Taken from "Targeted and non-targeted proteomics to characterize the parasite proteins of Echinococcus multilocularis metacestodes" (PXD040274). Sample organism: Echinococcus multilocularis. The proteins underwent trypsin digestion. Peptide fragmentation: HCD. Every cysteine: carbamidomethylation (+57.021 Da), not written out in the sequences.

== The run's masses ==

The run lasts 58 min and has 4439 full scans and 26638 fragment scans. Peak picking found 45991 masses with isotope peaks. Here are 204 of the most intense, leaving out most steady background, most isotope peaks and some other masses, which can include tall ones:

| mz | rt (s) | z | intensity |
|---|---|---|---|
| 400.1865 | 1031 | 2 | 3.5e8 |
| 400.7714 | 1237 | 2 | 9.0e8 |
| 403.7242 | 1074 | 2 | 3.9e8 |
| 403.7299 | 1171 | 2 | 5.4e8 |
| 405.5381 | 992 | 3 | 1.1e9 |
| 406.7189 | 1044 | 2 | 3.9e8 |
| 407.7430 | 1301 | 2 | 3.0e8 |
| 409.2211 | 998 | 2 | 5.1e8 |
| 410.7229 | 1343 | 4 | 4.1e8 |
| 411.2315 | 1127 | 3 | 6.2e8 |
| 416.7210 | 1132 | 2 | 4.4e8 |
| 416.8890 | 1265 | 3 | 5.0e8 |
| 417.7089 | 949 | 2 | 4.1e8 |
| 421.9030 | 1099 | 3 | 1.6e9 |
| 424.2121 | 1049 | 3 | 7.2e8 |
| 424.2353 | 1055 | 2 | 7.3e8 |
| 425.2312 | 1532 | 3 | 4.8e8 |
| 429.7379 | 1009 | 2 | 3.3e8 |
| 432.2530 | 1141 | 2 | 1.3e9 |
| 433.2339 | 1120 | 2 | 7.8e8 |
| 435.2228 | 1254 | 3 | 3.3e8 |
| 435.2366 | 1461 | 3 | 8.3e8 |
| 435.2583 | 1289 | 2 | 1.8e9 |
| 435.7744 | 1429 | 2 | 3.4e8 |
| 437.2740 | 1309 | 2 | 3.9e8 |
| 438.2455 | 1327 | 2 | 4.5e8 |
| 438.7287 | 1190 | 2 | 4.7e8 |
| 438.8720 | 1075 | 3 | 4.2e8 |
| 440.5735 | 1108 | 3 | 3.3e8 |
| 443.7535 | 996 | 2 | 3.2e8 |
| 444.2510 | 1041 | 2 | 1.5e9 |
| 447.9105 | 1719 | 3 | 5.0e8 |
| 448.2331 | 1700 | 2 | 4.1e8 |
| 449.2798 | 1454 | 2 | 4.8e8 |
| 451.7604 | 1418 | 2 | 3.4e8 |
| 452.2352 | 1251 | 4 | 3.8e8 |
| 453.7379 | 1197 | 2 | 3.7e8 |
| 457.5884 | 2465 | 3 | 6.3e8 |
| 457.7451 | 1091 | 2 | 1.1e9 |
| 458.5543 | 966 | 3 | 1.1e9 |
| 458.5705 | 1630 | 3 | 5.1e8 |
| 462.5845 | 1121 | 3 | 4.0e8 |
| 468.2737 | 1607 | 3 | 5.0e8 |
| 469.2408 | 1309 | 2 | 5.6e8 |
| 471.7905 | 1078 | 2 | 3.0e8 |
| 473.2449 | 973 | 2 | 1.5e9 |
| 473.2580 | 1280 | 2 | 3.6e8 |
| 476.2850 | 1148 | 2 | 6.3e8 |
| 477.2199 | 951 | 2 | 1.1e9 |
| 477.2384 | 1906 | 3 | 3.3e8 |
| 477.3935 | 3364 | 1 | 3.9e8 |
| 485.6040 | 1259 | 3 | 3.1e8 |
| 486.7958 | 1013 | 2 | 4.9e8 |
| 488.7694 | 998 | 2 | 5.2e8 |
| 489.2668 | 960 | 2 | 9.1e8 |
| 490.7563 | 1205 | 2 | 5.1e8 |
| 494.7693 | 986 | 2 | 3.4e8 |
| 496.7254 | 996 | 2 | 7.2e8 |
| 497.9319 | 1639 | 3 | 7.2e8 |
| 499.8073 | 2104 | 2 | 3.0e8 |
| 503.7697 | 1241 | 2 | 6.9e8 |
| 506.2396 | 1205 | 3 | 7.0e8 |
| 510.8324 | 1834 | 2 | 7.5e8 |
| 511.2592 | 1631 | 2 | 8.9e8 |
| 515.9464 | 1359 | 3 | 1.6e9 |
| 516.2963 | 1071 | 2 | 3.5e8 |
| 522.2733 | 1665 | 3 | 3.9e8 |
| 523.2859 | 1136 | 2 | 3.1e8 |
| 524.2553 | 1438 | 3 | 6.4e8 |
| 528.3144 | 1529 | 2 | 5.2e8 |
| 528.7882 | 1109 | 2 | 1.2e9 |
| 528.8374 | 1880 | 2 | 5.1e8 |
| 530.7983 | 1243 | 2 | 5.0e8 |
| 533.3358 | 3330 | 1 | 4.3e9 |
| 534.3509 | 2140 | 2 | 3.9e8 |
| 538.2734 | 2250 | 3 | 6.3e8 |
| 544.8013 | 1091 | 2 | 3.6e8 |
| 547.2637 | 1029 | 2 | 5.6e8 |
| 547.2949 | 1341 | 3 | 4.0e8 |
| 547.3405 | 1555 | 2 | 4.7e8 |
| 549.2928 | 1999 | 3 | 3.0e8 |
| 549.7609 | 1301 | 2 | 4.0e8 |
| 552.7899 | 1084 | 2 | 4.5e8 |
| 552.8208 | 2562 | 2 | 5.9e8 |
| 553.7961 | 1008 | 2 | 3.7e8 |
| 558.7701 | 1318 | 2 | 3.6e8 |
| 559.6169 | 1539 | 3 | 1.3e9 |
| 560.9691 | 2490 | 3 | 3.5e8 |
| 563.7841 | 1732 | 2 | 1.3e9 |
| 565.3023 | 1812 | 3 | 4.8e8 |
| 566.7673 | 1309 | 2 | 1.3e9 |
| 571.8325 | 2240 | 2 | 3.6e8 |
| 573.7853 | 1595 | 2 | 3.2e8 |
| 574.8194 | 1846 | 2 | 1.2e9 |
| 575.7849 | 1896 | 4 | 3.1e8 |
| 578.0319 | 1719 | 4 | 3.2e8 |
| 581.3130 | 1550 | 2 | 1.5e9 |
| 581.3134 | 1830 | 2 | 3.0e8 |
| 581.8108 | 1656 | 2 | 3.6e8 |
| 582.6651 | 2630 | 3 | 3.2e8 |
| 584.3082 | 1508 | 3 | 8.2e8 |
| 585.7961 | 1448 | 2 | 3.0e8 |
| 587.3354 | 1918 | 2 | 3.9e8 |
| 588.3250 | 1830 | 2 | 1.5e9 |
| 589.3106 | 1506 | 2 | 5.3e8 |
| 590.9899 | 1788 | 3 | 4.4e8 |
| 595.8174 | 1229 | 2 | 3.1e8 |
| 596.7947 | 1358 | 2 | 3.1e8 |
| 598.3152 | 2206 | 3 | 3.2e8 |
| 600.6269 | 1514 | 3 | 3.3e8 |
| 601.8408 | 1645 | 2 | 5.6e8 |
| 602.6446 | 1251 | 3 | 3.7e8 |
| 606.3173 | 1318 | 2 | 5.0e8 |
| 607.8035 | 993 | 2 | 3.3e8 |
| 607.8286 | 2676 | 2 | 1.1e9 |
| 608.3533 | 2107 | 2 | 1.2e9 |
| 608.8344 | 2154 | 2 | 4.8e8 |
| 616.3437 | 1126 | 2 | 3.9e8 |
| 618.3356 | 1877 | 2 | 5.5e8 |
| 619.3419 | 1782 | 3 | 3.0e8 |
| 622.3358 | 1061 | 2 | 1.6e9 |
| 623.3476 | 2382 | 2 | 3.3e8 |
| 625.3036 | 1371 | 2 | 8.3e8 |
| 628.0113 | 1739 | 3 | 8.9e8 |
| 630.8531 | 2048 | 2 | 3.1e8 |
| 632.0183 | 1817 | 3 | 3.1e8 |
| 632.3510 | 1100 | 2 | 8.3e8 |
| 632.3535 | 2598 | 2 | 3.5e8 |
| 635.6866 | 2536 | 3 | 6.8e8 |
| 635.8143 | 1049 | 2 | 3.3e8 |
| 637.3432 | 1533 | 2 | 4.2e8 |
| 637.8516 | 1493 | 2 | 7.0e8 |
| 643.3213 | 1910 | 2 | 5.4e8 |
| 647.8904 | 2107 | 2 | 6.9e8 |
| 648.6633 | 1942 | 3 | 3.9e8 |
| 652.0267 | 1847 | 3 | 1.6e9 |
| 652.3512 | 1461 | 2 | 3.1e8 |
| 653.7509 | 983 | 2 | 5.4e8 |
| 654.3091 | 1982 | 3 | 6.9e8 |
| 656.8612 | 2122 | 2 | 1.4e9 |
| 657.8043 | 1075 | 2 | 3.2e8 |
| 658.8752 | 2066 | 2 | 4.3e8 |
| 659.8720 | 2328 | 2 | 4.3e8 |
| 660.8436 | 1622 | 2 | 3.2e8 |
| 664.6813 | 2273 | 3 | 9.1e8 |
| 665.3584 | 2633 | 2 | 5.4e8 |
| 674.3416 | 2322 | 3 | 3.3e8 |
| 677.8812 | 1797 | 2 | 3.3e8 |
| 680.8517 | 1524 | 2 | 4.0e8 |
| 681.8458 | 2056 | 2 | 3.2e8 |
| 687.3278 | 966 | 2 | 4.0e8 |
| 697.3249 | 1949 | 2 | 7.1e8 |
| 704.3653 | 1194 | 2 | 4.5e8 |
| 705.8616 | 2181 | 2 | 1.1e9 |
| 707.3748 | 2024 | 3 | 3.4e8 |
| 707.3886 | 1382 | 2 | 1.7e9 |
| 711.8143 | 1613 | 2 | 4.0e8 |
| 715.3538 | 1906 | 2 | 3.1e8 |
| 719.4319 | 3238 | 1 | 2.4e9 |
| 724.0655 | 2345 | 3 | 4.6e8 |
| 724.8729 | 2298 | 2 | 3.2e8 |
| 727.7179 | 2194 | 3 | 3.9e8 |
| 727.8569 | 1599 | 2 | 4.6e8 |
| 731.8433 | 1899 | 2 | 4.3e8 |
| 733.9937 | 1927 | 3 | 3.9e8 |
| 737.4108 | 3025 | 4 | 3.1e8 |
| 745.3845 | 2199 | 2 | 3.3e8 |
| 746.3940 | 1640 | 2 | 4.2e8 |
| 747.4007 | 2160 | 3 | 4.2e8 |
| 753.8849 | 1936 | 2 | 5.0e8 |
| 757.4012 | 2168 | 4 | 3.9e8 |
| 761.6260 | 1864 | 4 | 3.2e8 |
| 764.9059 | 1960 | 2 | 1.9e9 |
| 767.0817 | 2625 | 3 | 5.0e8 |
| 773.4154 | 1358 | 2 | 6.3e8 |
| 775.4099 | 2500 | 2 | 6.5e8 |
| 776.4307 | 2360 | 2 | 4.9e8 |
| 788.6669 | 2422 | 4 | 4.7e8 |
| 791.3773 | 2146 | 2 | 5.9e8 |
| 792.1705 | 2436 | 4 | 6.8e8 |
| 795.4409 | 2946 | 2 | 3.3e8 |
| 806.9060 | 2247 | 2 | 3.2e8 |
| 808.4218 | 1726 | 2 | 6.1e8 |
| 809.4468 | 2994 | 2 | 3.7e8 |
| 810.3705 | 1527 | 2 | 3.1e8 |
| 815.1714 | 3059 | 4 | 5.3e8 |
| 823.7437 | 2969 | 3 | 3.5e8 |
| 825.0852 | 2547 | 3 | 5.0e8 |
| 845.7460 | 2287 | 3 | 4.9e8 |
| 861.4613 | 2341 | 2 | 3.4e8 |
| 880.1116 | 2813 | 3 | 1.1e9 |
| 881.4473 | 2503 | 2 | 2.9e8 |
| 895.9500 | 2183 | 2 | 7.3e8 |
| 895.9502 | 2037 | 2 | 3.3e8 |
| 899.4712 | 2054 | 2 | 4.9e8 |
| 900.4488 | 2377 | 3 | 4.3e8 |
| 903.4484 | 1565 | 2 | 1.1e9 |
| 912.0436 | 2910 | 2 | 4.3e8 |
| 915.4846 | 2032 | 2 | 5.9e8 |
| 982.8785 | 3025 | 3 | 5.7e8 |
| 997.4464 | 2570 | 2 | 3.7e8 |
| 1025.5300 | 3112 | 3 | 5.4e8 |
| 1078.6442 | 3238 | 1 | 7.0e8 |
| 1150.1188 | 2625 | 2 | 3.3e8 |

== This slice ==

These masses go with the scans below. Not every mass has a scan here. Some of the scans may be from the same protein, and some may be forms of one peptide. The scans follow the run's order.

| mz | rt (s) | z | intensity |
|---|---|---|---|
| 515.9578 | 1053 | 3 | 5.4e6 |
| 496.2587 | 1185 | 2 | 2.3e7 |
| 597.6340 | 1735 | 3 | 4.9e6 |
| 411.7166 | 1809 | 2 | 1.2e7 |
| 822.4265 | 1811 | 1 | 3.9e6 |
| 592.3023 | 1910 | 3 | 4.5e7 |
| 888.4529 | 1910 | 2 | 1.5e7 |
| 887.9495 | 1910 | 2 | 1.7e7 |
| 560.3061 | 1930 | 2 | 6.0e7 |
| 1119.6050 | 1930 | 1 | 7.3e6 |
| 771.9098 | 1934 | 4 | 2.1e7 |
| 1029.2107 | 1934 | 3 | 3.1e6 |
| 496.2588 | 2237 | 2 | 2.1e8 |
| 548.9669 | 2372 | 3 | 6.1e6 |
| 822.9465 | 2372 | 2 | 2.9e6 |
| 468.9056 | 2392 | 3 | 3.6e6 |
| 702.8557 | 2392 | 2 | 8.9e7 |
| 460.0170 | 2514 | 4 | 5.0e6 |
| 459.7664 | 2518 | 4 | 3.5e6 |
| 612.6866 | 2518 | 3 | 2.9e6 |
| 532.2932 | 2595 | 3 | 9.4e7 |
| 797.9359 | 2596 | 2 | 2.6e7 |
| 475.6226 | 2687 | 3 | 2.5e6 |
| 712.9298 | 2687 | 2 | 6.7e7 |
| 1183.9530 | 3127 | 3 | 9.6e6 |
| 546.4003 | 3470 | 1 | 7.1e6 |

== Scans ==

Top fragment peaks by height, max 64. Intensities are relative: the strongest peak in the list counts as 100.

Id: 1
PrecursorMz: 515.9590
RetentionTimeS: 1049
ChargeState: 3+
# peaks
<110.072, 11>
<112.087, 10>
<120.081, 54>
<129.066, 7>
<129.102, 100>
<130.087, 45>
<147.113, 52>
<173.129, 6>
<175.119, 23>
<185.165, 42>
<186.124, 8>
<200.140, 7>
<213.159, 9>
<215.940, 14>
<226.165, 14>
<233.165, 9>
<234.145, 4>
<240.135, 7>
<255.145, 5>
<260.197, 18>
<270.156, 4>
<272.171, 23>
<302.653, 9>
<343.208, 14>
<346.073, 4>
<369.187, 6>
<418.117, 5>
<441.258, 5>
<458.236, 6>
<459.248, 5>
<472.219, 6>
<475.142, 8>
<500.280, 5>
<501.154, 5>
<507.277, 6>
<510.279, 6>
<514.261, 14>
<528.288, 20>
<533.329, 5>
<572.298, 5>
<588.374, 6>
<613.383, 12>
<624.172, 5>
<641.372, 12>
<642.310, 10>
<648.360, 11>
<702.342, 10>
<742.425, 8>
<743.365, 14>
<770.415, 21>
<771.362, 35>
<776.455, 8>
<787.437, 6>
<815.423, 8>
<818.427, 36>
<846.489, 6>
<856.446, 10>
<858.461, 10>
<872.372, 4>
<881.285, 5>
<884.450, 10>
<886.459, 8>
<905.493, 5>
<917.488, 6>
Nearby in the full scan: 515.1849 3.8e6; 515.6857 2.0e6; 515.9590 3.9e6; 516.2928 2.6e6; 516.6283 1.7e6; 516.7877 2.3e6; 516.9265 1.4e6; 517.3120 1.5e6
Likeliest peptide: RINGSIEKDTATIK
Match confidence: confident
Source protein: Charged multivesicular body protein 6 (EmuJ_000096000, A0A087VY14)
Marked peaks: y1-18 (129.10), y1 (147.11), y1-17 (130.09), b7 (770.42), b5 (528.29), y2 (260.20), b6 (641.37), a6 (613.38), y6 (648.36), immonium R-17 (112.09), a7 (742.43), y7 (776.46), precursor-17^3+ (510.28), b9^2+ (507.28), y8 (905.49), y5 (533.33), b4 (441.26)

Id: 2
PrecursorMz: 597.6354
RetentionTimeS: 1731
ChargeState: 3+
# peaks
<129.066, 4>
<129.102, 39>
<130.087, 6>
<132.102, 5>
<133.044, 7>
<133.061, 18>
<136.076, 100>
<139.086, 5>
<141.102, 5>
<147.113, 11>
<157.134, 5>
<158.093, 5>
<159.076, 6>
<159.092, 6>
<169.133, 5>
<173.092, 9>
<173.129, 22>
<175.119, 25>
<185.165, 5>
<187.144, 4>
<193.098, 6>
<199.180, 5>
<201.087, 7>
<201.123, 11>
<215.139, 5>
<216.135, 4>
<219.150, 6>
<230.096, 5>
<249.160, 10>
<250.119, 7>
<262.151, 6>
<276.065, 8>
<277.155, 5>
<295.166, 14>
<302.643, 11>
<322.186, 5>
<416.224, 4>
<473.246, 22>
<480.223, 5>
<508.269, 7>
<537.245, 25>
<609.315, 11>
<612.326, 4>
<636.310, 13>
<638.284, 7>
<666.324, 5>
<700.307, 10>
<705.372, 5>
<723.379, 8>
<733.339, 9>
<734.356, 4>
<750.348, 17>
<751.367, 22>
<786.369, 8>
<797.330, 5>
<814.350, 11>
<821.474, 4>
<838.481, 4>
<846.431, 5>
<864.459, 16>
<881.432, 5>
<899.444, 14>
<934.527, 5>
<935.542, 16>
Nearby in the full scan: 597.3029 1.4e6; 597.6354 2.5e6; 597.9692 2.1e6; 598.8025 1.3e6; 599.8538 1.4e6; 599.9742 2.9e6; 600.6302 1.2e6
Likeliest peptide: SLDQHGLLINYGGM(ox)TR
Match confidence: confident
Source protein: Enoyl-[acyl-carrier-protein] reductase, mitochondrial (EmuJ_000727100, A0A068Y8Y4)
Marked peaks: immonium Y (136.08), y1 (175.12), y5 (537.25), b7 (751.37), y5-64 (473.25), a2 (173.13), y7-64 (750.35), b8 (864.46), y6-64 (636.31), b2 (201.12), y7 (814.35), y6 (700.31), a7 (723.38), b6 (638.28), y4 (480.22), y1-17 (158.09), y7-17 (797.33), y4-64 (416.22)

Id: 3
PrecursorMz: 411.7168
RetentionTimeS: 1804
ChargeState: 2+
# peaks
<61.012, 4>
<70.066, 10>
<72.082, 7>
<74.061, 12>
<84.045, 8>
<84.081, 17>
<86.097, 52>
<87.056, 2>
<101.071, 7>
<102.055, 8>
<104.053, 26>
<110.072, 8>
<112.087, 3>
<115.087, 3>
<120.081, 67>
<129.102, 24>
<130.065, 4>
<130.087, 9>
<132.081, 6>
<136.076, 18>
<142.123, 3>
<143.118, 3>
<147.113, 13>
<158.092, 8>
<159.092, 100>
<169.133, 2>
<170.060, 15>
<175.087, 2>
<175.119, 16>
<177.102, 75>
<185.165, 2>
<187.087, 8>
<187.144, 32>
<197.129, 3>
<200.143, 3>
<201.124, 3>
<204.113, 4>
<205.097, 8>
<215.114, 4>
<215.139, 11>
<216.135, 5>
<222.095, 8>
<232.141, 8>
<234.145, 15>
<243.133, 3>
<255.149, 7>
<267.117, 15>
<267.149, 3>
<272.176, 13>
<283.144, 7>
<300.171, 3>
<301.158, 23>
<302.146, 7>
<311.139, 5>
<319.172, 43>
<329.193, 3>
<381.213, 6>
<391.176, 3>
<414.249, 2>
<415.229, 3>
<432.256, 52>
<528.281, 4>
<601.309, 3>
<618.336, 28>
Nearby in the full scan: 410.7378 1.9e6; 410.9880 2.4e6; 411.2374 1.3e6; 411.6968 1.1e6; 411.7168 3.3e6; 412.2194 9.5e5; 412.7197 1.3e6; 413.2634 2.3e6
Likeliest peptide: GFWLSGR
Match confidence: confident
Source protein: Enoyl-[acyl-carrier-protein] reductase, mitochondrial (EmuJ_000727100, A0A068Y8Y4)
Marked peaks: immonium W (159.09), a2 (177.10), immonium F (120.08), immonium L/I (86.10), y4 (432.26), y3 (319.17), y5 (618.34), y1 (175.12), int WL-28 (272.18), b2 (205.10), y1-17 (158.09), b2-18 (187.09), y2 (232.14), y3-17 (302.15), y2-17 (215.11), immonium R-17 (112.09), int WL (300.17), y4-17 (415.23), y5-17 (601.31), b3 (391.18), int LS (201.12), y4-18 (414.25)

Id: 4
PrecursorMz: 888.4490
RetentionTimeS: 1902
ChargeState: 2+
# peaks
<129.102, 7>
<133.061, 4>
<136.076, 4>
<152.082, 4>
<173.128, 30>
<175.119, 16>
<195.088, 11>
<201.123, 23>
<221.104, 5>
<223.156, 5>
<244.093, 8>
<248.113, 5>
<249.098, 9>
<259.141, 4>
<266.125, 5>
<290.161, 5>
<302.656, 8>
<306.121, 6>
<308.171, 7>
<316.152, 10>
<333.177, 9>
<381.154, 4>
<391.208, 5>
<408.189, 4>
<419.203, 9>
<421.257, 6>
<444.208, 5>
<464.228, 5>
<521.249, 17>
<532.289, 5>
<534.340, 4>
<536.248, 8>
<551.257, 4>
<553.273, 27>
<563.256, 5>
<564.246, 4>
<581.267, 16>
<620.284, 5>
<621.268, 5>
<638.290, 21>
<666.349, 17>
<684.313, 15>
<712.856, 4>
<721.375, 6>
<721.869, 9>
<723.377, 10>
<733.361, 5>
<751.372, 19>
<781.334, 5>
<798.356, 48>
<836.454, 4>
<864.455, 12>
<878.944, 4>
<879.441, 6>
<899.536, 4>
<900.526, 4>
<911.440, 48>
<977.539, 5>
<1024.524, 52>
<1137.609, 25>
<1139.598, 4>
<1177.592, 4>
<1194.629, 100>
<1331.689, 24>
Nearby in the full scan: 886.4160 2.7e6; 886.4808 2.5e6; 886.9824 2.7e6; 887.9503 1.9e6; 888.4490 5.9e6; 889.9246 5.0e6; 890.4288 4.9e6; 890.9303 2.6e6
Likeliest peptide: SLDQHGLLINYGGMTR picked at isotope +1
Match confidence: confident
Source protein: Enoyl-[acyl-carrier-protein] reductase, mitochondrial (EmuJ_000727100, A0A068Y8Y4)
Marked peaks: y11 (1194.63), y9 (1024.52), y7 (798.36), y8 (911.44), a2 (173.13), a5 (553.27), y10 (1137.61), y12 (1331.69), b2 (201.12), b6 (638.29), b7 (751.37), y12^2+ (666.35), y5 (521.25), y1 (175.12), b5 (581.27), y6 (684.31), b8 (864.46), int HG (195.09), b3 (316.15), a7 (723.38), y13-17^2+ (721.87), int DQ (244.09), int HGL (308.17), y13-18^2+ (721.38), int HGLL (421.26), precursor-17^2+ (879.44), b4 (444.21), y4 (464.23), int QH (266.13), b5-18 (563.26), b9 (977.54), y7-17 (781.33), b7-18 (733.36), b6-17 (621.27), b6-18 (620.28), immonium Y (136.08), int DQH (381.15), y11-17 (1177.59), b5-17 (564.25), y2-17 (259.14), precursor-18^2+ (878.94)

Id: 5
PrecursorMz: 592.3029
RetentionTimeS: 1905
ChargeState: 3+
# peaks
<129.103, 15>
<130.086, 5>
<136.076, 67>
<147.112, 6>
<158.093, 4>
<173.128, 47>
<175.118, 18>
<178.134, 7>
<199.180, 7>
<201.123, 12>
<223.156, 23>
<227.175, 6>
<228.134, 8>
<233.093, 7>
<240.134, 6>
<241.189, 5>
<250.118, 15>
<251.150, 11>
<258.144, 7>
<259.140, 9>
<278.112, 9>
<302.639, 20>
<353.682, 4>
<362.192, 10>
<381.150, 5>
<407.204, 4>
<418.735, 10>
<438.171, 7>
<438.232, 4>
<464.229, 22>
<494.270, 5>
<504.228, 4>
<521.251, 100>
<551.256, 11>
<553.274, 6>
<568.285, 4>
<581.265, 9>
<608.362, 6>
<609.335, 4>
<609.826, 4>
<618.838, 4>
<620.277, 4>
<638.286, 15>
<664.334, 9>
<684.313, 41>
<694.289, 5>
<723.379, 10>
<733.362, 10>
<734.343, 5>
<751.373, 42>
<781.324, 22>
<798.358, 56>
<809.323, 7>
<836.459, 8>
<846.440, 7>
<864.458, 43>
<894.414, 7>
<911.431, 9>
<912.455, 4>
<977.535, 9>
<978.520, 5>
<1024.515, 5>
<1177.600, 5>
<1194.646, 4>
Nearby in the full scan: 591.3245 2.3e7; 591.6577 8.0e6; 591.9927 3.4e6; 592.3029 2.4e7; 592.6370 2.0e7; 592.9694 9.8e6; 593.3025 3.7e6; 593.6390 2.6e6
Compared with scan 2, this peptide measures about 16.00 Da lighter. Shared peaks include scan 2's b2, b6, b7, b8 and y1. Moved by the same mass: that scan's y4 to 464.23, y5 to 521.25, y6 to 684.31, y7 to 798.36.
Likeliest peptide: SLDQHGLLINYGGMTR
Match confidence: confident
Source protein: Enoyl-[acyl-carrier-protein] reductase, mitochondrial (EmuJ_000727100, A0A068Y8Y4)
Marked peaks: y5 (521.25), immonium Y (136.08), y7 (798.36), a2 (173.13), b8 (864.46), b7 (751.37), y6 (684.31), y4 (464.23), y7-17 (781.32), y1 (175.12), b6 (638.29), int NY-28 (250.12), b2 (201.12), b7-18 (733.36), a7 (723.38), y8 (911.43), int NY (278.11), b5 (581.27), b9 (977.54), y2-17 (259.14), a8 (836.46), int IN (228.13), int MT (233.09), b8-18 (846.44), int LL-28 (199.18), int DQHG (438.17), y8-17 (894.41), int LL (227.18), a5 (553.27), int DQH (381.15), b7-17 (734.34), y11-17 (1177.60), y9 (1024.52), y5-17 (504.23), b6-18 (620.28), y1-17 (158.09), y11 (1194.65), y3 (407.20)

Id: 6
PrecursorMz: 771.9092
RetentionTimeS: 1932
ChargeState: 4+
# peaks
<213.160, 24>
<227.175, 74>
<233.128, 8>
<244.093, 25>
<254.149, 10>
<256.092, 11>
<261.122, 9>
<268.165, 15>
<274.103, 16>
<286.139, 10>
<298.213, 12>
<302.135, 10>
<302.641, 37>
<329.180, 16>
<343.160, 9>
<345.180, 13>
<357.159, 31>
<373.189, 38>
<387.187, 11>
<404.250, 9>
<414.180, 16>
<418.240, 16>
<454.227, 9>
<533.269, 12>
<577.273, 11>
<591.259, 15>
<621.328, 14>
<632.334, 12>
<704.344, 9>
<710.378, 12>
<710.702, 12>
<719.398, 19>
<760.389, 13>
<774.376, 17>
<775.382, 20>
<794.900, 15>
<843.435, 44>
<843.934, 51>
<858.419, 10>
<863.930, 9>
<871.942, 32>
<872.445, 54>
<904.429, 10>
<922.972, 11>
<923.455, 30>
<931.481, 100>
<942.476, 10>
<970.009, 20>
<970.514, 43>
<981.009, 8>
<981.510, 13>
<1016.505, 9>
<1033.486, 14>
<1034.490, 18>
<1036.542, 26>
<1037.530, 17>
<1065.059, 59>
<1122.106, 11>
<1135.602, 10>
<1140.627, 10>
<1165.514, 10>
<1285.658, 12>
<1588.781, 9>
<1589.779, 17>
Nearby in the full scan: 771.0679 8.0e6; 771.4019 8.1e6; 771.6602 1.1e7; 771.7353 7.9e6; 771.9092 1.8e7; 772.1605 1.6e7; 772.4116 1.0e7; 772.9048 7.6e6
Likeliest peptide: LLASDVAGDLPAVPNHEVPRPSASSAGATGVK picked at isotope +1
Match confidence: possible
Source protein: Charged multivesicular body protein 6 (EmuJ_000096000, A0A087VY14), if the peptide is right
Marked peaks: y19^2+ (931.48), b2 (227.18), y22^2+ (1065.06), int AGD (244.09), int ASD (274.10), int ATGV (329.18), int PAV (268.17), y19^3+ (621.33), y9-17 (760.39), y20^2+ 13C (981.51), b3 (298.21), y22^3+ (710.38), int ASD-18 (256.09), y19-17^2+ (922.97), int LASD (387.19), int PNHEV (577.27), int SDV (302.14), int DVA (286.14), int DVAG (343.16), y4 (404.25), y20^2+ (981.01)

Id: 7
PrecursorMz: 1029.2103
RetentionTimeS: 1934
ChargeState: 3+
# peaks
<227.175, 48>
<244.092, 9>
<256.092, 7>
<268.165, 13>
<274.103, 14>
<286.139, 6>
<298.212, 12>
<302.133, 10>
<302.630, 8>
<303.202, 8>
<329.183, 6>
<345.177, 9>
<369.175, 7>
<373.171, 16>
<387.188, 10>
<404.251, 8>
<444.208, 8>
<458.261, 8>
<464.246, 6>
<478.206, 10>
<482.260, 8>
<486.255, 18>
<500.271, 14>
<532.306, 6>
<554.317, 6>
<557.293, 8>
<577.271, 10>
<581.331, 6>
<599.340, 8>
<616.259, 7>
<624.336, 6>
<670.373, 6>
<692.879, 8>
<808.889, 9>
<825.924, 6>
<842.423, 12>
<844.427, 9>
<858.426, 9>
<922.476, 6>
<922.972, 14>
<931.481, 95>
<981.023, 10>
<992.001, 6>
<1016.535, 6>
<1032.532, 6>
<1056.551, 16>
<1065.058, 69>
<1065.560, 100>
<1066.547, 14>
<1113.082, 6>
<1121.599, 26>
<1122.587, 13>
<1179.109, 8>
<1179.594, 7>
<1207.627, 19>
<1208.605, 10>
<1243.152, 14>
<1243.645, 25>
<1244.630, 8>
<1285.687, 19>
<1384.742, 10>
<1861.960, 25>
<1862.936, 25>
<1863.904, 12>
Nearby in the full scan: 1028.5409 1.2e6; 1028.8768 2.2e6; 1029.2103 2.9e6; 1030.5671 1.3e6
Likeliest peptide: LLASDVAGDLPAVPNHEVPRPSASSAGATGVK picked at isotope +2
Match confidence: confident
Source protein: Charged multivesicular body protein 6 (EmuJ_000096000, A0A087VY14)
Marked peaks: y22^2+ 13C (1065.56), y19^2+ (931.48), y22^2+ (1065.06), b2 (227.18), y23^2+ (1121.60), y26^2+ 13C (1243.65), y19 (1861.96), y25^2+ (1207.63), y14 (1285.69), y22-17^2+ (1056.55), int ASDV (373.17), int ASD (274.10), b5 (500.27), y26^2+ (1243.15), y19-17^2+ (922.97), b21-17^2+ (1066.55), int PAV (268.17), b9 (842.42), b3 (298.21), int PNHEV (577.27), y15 (1384.74), int SDV (302.13), y20^2+ (981.02), int LASD (387.19), int PNHE (478.21), int AGD (244.09), y24^2+ (1179.11), b6 (599.34), b5-18 (482.26), y4 (404.25), y5-17 (458.26), y15^2+ (692.88), y3 (303.20), int ASD-18 (256.09), y17^2+ (825.92), y6 (532.31), y21^2+ (1016.54), y23-17^2+ (1113.08), y12 (1032.53), y19-18^2+ (922.48), b7 (670.37), int ATGV (329.18), int DVA (286.14), b6-18 (581.33)

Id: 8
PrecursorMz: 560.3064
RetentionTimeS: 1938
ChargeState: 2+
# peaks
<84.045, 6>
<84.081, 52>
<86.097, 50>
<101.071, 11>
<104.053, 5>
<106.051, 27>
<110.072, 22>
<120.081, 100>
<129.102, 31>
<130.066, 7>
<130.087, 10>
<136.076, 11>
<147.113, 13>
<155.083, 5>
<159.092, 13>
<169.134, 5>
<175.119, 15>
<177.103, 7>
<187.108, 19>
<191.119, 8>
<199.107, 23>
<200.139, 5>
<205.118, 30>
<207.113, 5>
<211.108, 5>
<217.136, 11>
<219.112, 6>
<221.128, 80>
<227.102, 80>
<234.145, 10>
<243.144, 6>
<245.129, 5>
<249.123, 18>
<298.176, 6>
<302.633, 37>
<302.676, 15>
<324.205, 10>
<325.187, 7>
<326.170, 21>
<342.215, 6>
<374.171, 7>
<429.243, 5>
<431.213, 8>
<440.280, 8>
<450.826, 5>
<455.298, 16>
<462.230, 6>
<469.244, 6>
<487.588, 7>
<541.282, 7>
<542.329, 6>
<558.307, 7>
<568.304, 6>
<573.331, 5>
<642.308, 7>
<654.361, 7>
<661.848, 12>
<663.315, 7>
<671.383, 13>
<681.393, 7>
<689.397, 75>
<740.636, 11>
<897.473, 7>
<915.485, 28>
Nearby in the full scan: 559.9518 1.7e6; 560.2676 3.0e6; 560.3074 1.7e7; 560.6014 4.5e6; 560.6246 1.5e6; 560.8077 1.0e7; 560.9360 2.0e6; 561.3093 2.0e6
Likeliest peptide: KNVLSFPEVS
Match confidence: confident
Source protein: Enoyl-[acyl-carrier-protein] reductase, mitochondrial (EmuJ_000727100, A0A068Y8Y4)
Marked peaks: immonium F (120.08), b6 (689.40), immonium K-17 (84.08), immonium L/I (86.10), y2 (205.12), b8 (915.49), y1 (106.05), int PEV (326.17), y2-18 (187.11), b4 (455.30), b6-18 (671.38), b3-18 (324.21), y4 (431.21), int FPE (374.17), b3-17 (325.19), b8-18 (897.47), b2 (243.14), b5 (542.33), immonium E-18 (84.05), b3 (342.22)

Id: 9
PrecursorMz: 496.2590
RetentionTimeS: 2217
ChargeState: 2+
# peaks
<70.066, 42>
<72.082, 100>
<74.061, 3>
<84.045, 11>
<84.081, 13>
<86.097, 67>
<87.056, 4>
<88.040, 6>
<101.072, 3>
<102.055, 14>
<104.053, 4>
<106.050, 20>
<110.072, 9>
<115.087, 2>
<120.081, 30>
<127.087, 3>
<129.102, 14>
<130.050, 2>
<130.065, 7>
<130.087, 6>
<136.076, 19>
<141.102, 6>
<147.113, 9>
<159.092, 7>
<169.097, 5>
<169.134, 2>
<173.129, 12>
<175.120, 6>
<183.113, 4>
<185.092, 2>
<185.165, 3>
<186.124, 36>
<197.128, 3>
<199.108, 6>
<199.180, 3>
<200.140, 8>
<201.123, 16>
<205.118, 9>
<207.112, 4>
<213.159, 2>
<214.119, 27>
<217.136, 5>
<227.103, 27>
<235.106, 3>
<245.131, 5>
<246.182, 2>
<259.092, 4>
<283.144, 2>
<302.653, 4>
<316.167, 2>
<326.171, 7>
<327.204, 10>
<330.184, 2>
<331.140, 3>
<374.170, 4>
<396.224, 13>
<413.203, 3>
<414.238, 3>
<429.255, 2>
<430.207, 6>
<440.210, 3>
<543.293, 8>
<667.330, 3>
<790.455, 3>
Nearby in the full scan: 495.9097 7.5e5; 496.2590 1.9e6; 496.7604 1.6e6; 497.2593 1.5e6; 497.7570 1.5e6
Compared with scan 8, this peptide measures about 128.09 Da lighter. Shared peaks include scan 8's y1 and y2. Shifted by that mass: that scan's b3 to 214.12 (b2 here), b4 to 327.20 (b3 here), b5 to 414.24 (b4 here).
Likeliest peptide: NVLSFPEVS
Match confidence: likely
Source protein: Enoyl-[acyl-carrier-protein] reductase, mitochondrial (EmuJ_000727100, A0A068Y8Y4), if the peptide is right
Marked peaks: immonium V (72.08), immonium L/I (86.10), immonium P (70.07), a2 (186.12), immonium F (120.08), int PE (227.10), b2 (214.12), y1 (106.05), int LS (201.12), immonium E (102.06), b4-18 (396.22), int LS-28 (173.13), immonium E-18 (84.05), b3 (327.20), y2 (205.12), b5-18 (543.29), int PEV (326.17), int PE-28 (199.11), y1-18 (88.04), int FP-28 (217.14), int FP (245.13), a1 (87.06), int FPE (374.17), int LS-18 (183.11), int VL-28 (185.17), y4-18 (413.20), b4 (414.24), int VL (213.16)

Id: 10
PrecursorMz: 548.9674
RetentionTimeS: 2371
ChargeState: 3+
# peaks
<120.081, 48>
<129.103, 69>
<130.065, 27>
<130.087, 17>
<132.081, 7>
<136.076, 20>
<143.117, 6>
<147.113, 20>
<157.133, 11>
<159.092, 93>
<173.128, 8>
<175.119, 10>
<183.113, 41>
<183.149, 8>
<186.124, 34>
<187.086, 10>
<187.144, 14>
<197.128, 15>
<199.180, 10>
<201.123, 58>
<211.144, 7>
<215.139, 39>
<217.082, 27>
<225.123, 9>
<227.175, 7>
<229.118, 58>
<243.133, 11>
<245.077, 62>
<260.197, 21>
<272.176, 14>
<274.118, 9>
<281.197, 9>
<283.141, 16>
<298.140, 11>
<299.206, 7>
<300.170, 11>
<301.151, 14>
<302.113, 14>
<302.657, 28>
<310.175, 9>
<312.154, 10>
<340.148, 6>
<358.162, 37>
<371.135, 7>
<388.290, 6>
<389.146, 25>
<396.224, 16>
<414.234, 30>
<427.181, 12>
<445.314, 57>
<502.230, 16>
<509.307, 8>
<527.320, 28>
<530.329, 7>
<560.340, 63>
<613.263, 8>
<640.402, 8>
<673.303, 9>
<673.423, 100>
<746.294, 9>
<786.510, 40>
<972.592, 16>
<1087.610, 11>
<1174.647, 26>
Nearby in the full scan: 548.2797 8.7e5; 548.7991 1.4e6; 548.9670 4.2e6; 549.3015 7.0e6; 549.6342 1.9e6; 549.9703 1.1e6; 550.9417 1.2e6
Likeliest peptide: LDELSDWIIDGKLK
Match confidence: confident
Source protein: Enoyl-[acyl-carrier-protein] reductase, mitochondrial (EmuJ_000727100, A0A068Y8Y4)
Marked peaks: y6 (673.42), immonium W (159.09), y1-18 (129.10), y5 (560.34), int DE (245.08), b2 (229.12), a2 (201.12), y4 (445.31), y7 (786.51), int EL-28 (215.14), b3 (358.16), int GK (186.12), int IDGK (414.23), int DE-28 (217.08), y10 (1174.65), int SDW (389.15), y2 (260.20), y1 (147.11), y1-17 (130.09), int LSDW (502.23), y8 (972.59), int DGK (301.15), int DW (302.11), int WI-28 (272.18), y9 (1087.61), int WI (300.17), int EL (243.13), int II-28 (199.18), int EL-18 (225.12), b6 (673.30), int DW-28 (274.12), int GKL (299.21), int SDW-18 (371.14), int II (227.18), y3 (388.29), b3-18 (340.15)

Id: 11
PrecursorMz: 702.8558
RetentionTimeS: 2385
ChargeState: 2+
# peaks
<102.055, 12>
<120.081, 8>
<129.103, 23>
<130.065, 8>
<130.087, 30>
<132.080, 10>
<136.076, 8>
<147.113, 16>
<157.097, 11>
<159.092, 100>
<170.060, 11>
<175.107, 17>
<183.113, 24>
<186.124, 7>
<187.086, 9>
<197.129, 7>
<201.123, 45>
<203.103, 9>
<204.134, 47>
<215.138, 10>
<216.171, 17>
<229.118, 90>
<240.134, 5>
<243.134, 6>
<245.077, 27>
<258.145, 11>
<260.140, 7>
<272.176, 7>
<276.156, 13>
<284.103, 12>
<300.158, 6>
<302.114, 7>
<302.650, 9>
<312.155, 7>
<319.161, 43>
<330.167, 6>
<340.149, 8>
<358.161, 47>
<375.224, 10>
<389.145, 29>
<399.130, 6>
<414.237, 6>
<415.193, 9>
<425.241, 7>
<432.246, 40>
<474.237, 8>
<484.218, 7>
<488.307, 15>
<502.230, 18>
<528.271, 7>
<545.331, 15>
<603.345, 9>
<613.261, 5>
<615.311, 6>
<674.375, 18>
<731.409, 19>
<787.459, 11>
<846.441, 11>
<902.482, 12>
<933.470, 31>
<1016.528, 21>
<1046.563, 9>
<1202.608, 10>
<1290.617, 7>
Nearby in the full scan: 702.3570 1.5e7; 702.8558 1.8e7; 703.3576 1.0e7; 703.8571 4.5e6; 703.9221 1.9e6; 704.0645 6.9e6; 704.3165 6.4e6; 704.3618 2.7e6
Likeliest peptide: LDELSDWIIDGK picked at isotope +1
Match confidence: confident
Source protein: Enoyl-[acyl-carrier-protein] reductase, mitochondrial (EmuJ_000727100, A0A068Y8Y4)
Marked peaks: immonium W (159.09), b2 (229.12), b3 (358.16), y2 (204.13), a2 (201.12), y3 (319.16), y4 (432.25), y8 (933.47), y1-17 (130.09), int SDW (389.15), int DE (245.08), y1-18 (129.10), y6 (731.41), int LSDW (502.23), y1 (147.11), y5 (545.33), immonium E (102.06), y7 (846.44), int EL-28 (215.14), b3-18 (340.15), int DW (302.11), y2-18 (186.12), y11 (1290.62), a3 (330.17), int EL (243.13), y4-18 (414.24)

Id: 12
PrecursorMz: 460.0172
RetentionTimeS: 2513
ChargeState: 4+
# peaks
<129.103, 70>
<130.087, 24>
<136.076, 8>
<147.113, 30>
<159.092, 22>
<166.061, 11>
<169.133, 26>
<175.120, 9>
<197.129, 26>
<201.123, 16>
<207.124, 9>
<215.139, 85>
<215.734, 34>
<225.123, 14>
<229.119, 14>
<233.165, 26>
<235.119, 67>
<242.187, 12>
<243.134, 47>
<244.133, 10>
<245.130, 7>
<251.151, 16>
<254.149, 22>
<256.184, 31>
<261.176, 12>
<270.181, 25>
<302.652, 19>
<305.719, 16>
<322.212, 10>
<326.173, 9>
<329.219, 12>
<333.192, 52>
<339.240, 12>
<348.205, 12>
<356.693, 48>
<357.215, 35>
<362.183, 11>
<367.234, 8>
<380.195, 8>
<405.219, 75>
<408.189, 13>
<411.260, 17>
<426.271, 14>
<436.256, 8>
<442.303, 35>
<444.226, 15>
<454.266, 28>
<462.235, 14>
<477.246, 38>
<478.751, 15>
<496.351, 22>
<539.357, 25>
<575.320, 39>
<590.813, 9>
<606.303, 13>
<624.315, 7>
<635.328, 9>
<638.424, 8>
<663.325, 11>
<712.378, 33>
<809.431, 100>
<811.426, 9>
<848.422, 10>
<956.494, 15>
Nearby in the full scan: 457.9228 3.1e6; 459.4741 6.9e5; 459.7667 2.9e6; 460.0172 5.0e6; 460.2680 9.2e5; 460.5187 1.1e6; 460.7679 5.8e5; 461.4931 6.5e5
Likeliest peptide: LKLSPVELFPHLEWK picked at isotope +1
Match confidence: confident
Source protein: Enoyl-[acyl-carrier-protein] reductase, mitochondrial (EmuJ_000727100, A0A068Y8Y4)
Marked peaks: y6 (809.43), int EL-28 (215.14), y6^2+ (405.22), y1-18 (129.10), int PH (235.12), y2 (333.19), y5^2+ (356.69), int EL (243.13), y4 (575.32), int PHLE (477.25), b4 (442.30), y5 (712.38), y1 (147.11), int PV (197.13), b3-18^2+ (169.13), b5 (539.36), b5^2+ (270.18), y1-17 (130.09), immonium W (159.09), int HL (251.15), int LS (201.12), y7^2+ (478.75), y3-18 (444.23), y7 (956.49), int EL-18 (225.12), y3 (462.24), int KLSP (426.27), int VE (229.12), int PHL (348.21), b5-18^2+ (261.18), int KLS (329.22), b2 (242.19), int PHLEW (663.33), int HLE-18 (362.18), y9-18^2+ (590.81), int PH-28 (207.12), int PVE (326.17), int HLE (380.20), b6 (638.42), int FP (245.13)

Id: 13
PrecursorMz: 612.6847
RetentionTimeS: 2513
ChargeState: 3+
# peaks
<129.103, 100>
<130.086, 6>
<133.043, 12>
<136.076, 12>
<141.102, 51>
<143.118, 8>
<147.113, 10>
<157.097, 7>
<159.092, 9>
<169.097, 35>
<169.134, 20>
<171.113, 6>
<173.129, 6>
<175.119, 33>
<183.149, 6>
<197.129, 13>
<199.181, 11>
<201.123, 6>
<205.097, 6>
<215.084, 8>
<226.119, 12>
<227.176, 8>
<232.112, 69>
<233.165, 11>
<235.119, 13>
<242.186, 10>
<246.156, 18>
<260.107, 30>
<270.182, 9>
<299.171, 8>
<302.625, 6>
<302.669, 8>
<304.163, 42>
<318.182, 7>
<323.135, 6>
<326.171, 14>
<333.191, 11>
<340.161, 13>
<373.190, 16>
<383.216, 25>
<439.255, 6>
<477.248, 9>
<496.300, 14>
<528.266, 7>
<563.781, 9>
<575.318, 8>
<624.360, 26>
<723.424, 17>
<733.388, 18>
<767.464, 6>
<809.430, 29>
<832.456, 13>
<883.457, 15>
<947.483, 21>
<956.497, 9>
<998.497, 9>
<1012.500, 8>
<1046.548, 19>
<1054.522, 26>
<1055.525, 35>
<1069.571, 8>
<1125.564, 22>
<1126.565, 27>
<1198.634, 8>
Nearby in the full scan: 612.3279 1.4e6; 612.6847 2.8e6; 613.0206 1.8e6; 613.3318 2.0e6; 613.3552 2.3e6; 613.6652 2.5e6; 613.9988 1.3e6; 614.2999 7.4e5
Likeliest peptide: LKLSPVELFPHLEWK
Match confidence: probable
Source protein: Enoyl-[acyl-carrier-protein] reductase, mitochondrial (EmuJ_000727100, A0A068Y8Y4)
Marked peaks: y1-18 (129.10), y6 (809.43), b3-18^2+ (169.13), y2 (333.19), b2 (242.19), y1 (147.11), y7 (956.50), immonium W (159.09), b5^2+ (270.18), y9 (1198.63), y4 (575.32), b7 (767.46), y1-17 (130.09)
Likely interfering peptide: CVLLFGVVDVSVKDER, charge 3, m/z 612.33; its peaks: y1 (175.12), b2 (260.11), y2 (304.16), b3 (373.19), y6 (733.39), y7 (832.46), y8 (947.48), y9 (1046.55)

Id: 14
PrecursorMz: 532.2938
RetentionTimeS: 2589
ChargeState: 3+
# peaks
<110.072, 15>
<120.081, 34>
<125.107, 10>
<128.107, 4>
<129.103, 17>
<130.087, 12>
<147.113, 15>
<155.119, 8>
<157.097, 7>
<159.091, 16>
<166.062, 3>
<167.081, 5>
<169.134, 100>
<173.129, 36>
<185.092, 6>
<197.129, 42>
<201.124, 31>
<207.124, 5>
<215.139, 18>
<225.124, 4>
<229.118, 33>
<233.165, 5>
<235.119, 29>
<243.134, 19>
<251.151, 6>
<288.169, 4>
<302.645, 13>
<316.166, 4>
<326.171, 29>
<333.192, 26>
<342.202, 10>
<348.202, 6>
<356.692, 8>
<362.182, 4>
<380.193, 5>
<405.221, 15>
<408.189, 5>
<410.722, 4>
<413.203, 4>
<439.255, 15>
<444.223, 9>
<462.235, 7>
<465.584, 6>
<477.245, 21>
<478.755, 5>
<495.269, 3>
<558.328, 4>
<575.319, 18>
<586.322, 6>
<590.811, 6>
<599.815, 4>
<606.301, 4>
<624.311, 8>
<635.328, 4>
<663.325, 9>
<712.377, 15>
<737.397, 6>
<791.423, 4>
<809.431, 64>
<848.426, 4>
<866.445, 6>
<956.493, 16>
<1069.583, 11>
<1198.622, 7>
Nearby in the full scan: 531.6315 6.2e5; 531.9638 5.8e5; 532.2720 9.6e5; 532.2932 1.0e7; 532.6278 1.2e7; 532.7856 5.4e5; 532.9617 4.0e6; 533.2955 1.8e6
Compared with scan 13, this peptide measures about 241.17 Da lighter. Shared peaks include scan 13's y1, y2, y4, y6, y7 and y9.
Likeliest peptide: LSPVELFPHLEWK
Match confidence: confident
Source protein: Enoyl-[acyl-carrier-protein] reductase, mitochondrial (EmuJ_000727100, A0A068Y8Y4)
Marked peaks: int PV-28 (169.13), y6 (809.43), int PV (197.13), a2 (173.13), immonium F (120.08), int VE (229.12), b2 (201.12), int PVE (326.17), int PH (235.12), y2 (333.19), int PHLE (477.25), int EL (243.13), int EL-28 (215.14), y4 (575.32), y1-18 (129.10), immonium W (159.09), y7 (956.49), immonium H (110.07), y6^2+ (405.22), y5 (712.38), int PVEL (439.26), y1 (147.11), y1-17 (130.09), y8 (1069.58), int VEL (342.20), y3-18 (444.22), int PHLEW (663.33), y5^2+ (356.69), y3 (462.24), y9 (1198.62), int SP-28 (157.10), int SP (185.09), int PHL (348.20), y11^3+ (465.58), int PVELF (586.32), y9-18^2+ (590.81), int HL (251.15), int HLE (380.19), int PH-28 (207.12), int SP-18 (167.08), y7^2+ (478.76), y6-18 (791.42), int HLE-18 (362.18), int EL-18 (225.12), y9^2+ (599.82), y2-17 (316.17), int SPVE (413.20), int LFPH (495.27)

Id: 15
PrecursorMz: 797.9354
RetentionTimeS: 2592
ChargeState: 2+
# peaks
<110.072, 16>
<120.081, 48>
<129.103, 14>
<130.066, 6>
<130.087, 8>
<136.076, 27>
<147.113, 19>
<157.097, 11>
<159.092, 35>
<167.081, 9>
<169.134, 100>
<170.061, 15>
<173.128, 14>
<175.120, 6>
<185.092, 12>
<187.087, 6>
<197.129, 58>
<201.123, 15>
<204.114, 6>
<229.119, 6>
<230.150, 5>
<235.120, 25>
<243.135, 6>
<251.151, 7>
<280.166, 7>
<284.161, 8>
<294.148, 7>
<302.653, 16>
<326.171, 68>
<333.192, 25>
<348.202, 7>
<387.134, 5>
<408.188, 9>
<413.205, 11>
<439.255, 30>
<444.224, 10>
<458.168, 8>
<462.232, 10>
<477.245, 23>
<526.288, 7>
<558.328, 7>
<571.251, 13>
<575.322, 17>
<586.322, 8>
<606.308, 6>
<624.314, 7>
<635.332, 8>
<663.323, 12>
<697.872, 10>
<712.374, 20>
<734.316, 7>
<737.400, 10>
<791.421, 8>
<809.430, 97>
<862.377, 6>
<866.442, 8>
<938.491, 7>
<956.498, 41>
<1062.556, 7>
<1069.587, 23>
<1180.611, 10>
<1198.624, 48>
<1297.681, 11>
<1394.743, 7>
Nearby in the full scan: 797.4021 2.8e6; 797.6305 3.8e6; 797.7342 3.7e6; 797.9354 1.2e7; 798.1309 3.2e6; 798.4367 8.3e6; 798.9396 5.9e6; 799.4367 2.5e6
The same neutral mass as scan 14, at another charge and at about the same time. Shared peaks include scan 14's y2, y3, y4, y5, y6, y7, y8 and y9.
Likeliest peptide: LSPVELFPHLEWK
Match confidence: confident
Source protein: Enoyl-[acyl-carrier-protein] reductase, mitochondrial (EmuJ_000727100, A0A068Y8Y4)
Marked peaks: int PV-28 (169.13), y6 (809.43), int PVE (326.17), int PV (197.13), y9 (1198.62), immonium F (120.08), y7 (956.50), immonium W (159.09), int PVEL (439.26), int PH (235.12), y2 (333.19), int PHLE (477.25), y8 (1069.59), y5 (712.37), y1 (147.11), y4 (575.32), immonium H (110.07), b2 (201.12), a2 (173.13), y1-18 (129.10), int PHLEW (663.32), int SP (185.09), int SP-28 (157.10), y10 (1297.68), int SPVE (413.21), y9-18 (1180.61), y11^2+ (697.87), y3-18 (444.22), y3 (462.23), int SP-18 (167.08), y1-17 (130.09), int PVELF (586.32), y6-18 (791.42), int SPV (284.16), b5 (526.29), b3-18 (280.17), int PHL (348.20), y11 (1394.74), int HL (251.15), y7-18 (938.49), int VE (229.12), int EL (243.14)

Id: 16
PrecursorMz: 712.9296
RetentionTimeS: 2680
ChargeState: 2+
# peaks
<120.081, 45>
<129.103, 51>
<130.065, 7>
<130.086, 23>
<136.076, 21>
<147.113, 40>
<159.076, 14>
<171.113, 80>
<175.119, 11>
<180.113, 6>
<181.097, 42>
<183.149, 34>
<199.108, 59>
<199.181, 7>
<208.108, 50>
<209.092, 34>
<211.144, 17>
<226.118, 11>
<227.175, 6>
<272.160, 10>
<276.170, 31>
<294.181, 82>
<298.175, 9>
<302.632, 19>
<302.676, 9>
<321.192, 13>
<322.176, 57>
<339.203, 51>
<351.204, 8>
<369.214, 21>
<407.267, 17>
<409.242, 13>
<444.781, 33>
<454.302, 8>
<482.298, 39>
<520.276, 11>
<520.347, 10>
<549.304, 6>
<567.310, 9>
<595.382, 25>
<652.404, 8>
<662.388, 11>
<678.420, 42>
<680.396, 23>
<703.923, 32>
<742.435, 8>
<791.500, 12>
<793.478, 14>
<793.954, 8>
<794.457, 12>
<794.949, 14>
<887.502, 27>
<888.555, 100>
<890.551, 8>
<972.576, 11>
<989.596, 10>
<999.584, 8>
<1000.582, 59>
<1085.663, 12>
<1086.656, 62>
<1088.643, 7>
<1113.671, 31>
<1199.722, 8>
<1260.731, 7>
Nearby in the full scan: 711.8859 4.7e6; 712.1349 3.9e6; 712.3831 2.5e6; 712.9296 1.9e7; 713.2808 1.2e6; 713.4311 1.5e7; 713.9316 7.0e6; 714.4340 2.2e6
Likeliest peptide: QPIPTPISALIFK
Match confidence: confident
Source protein: Enoyl-[acyl-carrier-protein] reductase, mitochondrial (EmuJ_000727100, A0A068Y8Y4)
Marked peaks: y8 (888.56), y2 (294.18), int PT-28 (171.11), y10 (1086.66), b10-18 (1000.58), int PT (199.11), b3-17 (322.18), b3 (339.20), y1-18 (129.10), b2-18 (208.11), immonium F (120.08), int PT-18 (181.10), y6 (678.42), y1 (147.11), int PISAL (482.30), int PI-28 (183.15), b2-17 (209.09), y8^2+ (444.78), precursor-18^2+ (703.92), b11-18 (1113.67), y2-18 (276.17), b9-18 (887.50), int PISALI (595.38), y1-17 (130.09), int PISA (369.21), int PI (211.14), y3 (407.27), int SA (159.08), b3-18 (321.19), int PIPT (409.24), y7 (791.50), b5-17 (520.28), b2 (226.12), y9-17 (972.58), int ISA (272.16), y9 (989.60), y4 (520.35), int PTPISA (567.31), int PIS (298.18), int LI-28 (199.18), b12-18 (1260.73), int LI (227.18)

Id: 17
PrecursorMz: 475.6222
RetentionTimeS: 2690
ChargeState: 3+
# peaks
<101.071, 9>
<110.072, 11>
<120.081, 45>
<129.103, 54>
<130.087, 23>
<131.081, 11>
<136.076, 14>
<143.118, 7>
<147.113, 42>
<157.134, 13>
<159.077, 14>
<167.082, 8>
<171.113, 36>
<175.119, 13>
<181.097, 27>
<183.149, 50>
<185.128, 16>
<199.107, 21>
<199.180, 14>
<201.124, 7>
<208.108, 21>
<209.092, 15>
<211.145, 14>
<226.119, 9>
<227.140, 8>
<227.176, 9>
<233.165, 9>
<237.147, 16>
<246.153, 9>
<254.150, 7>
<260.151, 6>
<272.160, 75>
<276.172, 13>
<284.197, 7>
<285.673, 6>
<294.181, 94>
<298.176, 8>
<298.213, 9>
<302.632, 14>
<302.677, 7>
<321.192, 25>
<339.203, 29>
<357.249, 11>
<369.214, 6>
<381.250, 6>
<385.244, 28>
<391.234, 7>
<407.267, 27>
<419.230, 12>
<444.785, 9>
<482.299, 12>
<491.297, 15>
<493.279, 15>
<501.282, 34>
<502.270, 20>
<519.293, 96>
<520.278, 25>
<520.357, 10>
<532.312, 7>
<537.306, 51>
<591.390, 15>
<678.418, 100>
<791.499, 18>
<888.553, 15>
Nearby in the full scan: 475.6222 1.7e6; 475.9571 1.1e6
The same neutral mass as scan 16, in a different charge state and at about the same time. Shared peaks include that scan's y1, y2, y3, y4, y6, y7, y8 and y8^2+.
Likeliest peptide: QPIPTPISALIFK
Match confidence: confident
Source protein: Enoyl-[acyl-carrier-protein] reductase, mitochondrial (EmuJ_000727100, A0A068Y8Y4)
Marked peaks: y6 (678.42), b5-18 (519.29), y2 (294.18), int ISA (272.16), y1-18 (129.10), b5 (537.31), int PI-28 (183.15), immonium F (120.08), y1 (147.11), int PT-28 (171.11), b3 (339.20), int ISAL (385.24), y3 (407.27), int PT-18 (181.10), b5-17 (520.28), b3-18 (321.19), y1-17 (130.09), b2-18 (208.11), int PT (199.11), y7 (791.50), int AL (185.13), b2-17 (209.09), y8 (888.55), y5 (591.39), int PI (211.15), int LI-28 (199.18), int SA (159.08), y2-18 (276.17), int AL-28 (157.13), int PISAL (482.30), b4-17 (419.23), int SA-28 (131.08), y4 (520.36), b2 (226.12), int LI (227.18), int ALI (298.21), y8^2+ (444.79), a1 (101.07), int PIS (298.18), int ISA-18 (254.15), int IS (201.12), int PISA (369.21)

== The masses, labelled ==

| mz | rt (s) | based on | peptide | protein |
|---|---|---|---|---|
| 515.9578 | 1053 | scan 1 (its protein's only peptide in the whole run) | RINGSIEKDTATIK | Charged multivesicular body protein 6 (A0A087VY14) (rests on one peptide) |
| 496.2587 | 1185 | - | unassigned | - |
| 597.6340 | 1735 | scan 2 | SLDQHGLLINYGGM(ox)TR | Enoyl-[acyl-carrier-protein] reductase, mitochondrial (A0A068Y8Y4) |
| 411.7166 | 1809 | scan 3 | GFWLSGR | Enoyl-[acyl-carrier-protein] reductase, mitochondrial (A0A068Y8Y4) |
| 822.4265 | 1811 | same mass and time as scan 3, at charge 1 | GFWLSGR | Enoyl-[acyl-carrier-protein] reductase, mitochondrial (A0A068Y8Y4) |
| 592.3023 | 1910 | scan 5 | SLDQHGLLINYGGMTR | Enoyl-[acyl-carrier-protein] reductase, mitochondrial (A0A068Y8Y4) |
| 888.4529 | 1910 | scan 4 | SLDQHGLLINYGGMTR picked at isotope +1 | Enoyl-[acyl-carrier-protein] reductase, mitochondrial (A0A068Y8Y4) |
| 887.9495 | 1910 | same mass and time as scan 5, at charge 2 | SLDQHGLLINYGGMTR | Enoyl-[acyl-carrier-protein] reductase, mitochondrial (A0A068Y8Y4) |
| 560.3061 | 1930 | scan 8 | KNVLSFPEVS | Enoyl-[acyl-carrier-protein] reductase, mitochondrial (A0A068Y8Y4) |
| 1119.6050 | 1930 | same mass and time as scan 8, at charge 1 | KNVLSFPEVS | Enoyl-[acyl-carrier-protein] reductase, mitochondrial (A0A068Y8Y4) |
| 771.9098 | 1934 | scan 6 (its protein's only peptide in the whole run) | LLASDVAGDLPAVPNHEVPRPSASSAGATGVK picked at isotope +1 (uncertain) | Charged multivesicular body protein 6 (A0A087VY14), if the peptide is right (rests on one peptide) |
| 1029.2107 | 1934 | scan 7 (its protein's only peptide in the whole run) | LLASDVAGDLPAVPNHEVPRPSASSAGATGVK picked at isotope +2 | Charged multivesicular body protein 6 (A0A087VY14) (rests on one peptide) |
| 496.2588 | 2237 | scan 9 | NVLSFPEVS (uncertain) | Enoyl-[acyl-carrier-protein] reductase, mitochondrial (A0A068Y8Y4), if the peptide is right |
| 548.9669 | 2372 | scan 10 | LDELSDWIIDGKLK | Enoyl-[acyl-carrier-protein] reductase, mitochondrial (A0A068Y8Y4) |
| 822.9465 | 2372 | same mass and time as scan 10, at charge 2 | LDELSDWIIDGKLK | Enoyl-[acyl-carrier-protein] reductase, mitochondrial (A0A068Y8Y4) |
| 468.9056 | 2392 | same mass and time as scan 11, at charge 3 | LDELSDWIIDGK picked at isotope +1 | Enoyl-[acyl-carrier-protein] reductase, mitochondrial (A0A068Y8Y4) |
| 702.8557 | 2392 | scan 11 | LDELSDWIIDGK picked at isotope +1 | Enoyl-[acyl-carrier-protein] reductase, mitochondrial (A0A068Y8Y4) |
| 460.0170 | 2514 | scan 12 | LKLSPVELFPHLEWK picked at isotope +1 | Enoyl-[acyl-carrier-protein] reductase, mitochondrial (A0A068Y8Y4) |
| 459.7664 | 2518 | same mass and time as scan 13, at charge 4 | LKLSPVELFPHLEWK | Enoyl-[acyl-carrier-protein] reductase, mitochondrial (A0A068Y8Y4) |
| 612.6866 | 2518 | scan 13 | LKLSPVELFPHLEWK | Enoyl-[acyl-carrier-protein] reductase, mitochondrial (A0A068Y8Y4) |
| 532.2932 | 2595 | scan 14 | LSPVELFPHLEWK | Enoyl-[acyl-carrier-protein] reductase, mitochondrial (A0A068Y8Y4) |
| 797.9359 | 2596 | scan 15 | LSPVELFPHLEWK | Enoyl-[acyl-carrier-protein] reductase, mitochondrial (A0A068Y8Y4) |
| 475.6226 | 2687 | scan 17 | QPIPTPISALIFK | Enoyl-[acyl-carrier-protein] reductase, mitochondrial (A0A068Y8Y4) |
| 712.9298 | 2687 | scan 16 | QPIPTPISALIFK | Enoyl-[acyl-carrier-protein] reductase, mitochondrial (A0A068Y8Y4) |
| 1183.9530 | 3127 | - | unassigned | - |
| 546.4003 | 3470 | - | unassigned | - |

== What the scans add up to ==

- Scans 1 and 7: 2 peptides of Charged multivesicular body protein 6 (EmuJ_000096000, A0A087VY14). These scans cover residues 66-79 and 193-224 of its 243 residues. Scan 6 may belong here too.
- Scans 2, 3, 4, 5, 8, 10, 11, 12, 13, 14, 15, 16 and 17: 8 peptides of Enoyl-[acyl-carrier-protein] reductase, mitochondrial (EmuJ_000727100, A0A068Y8Y4). These scans cover residues 254-282, 288-294, 308-334 and 353-362 of its 362 residues. Scan 9 may belong here too.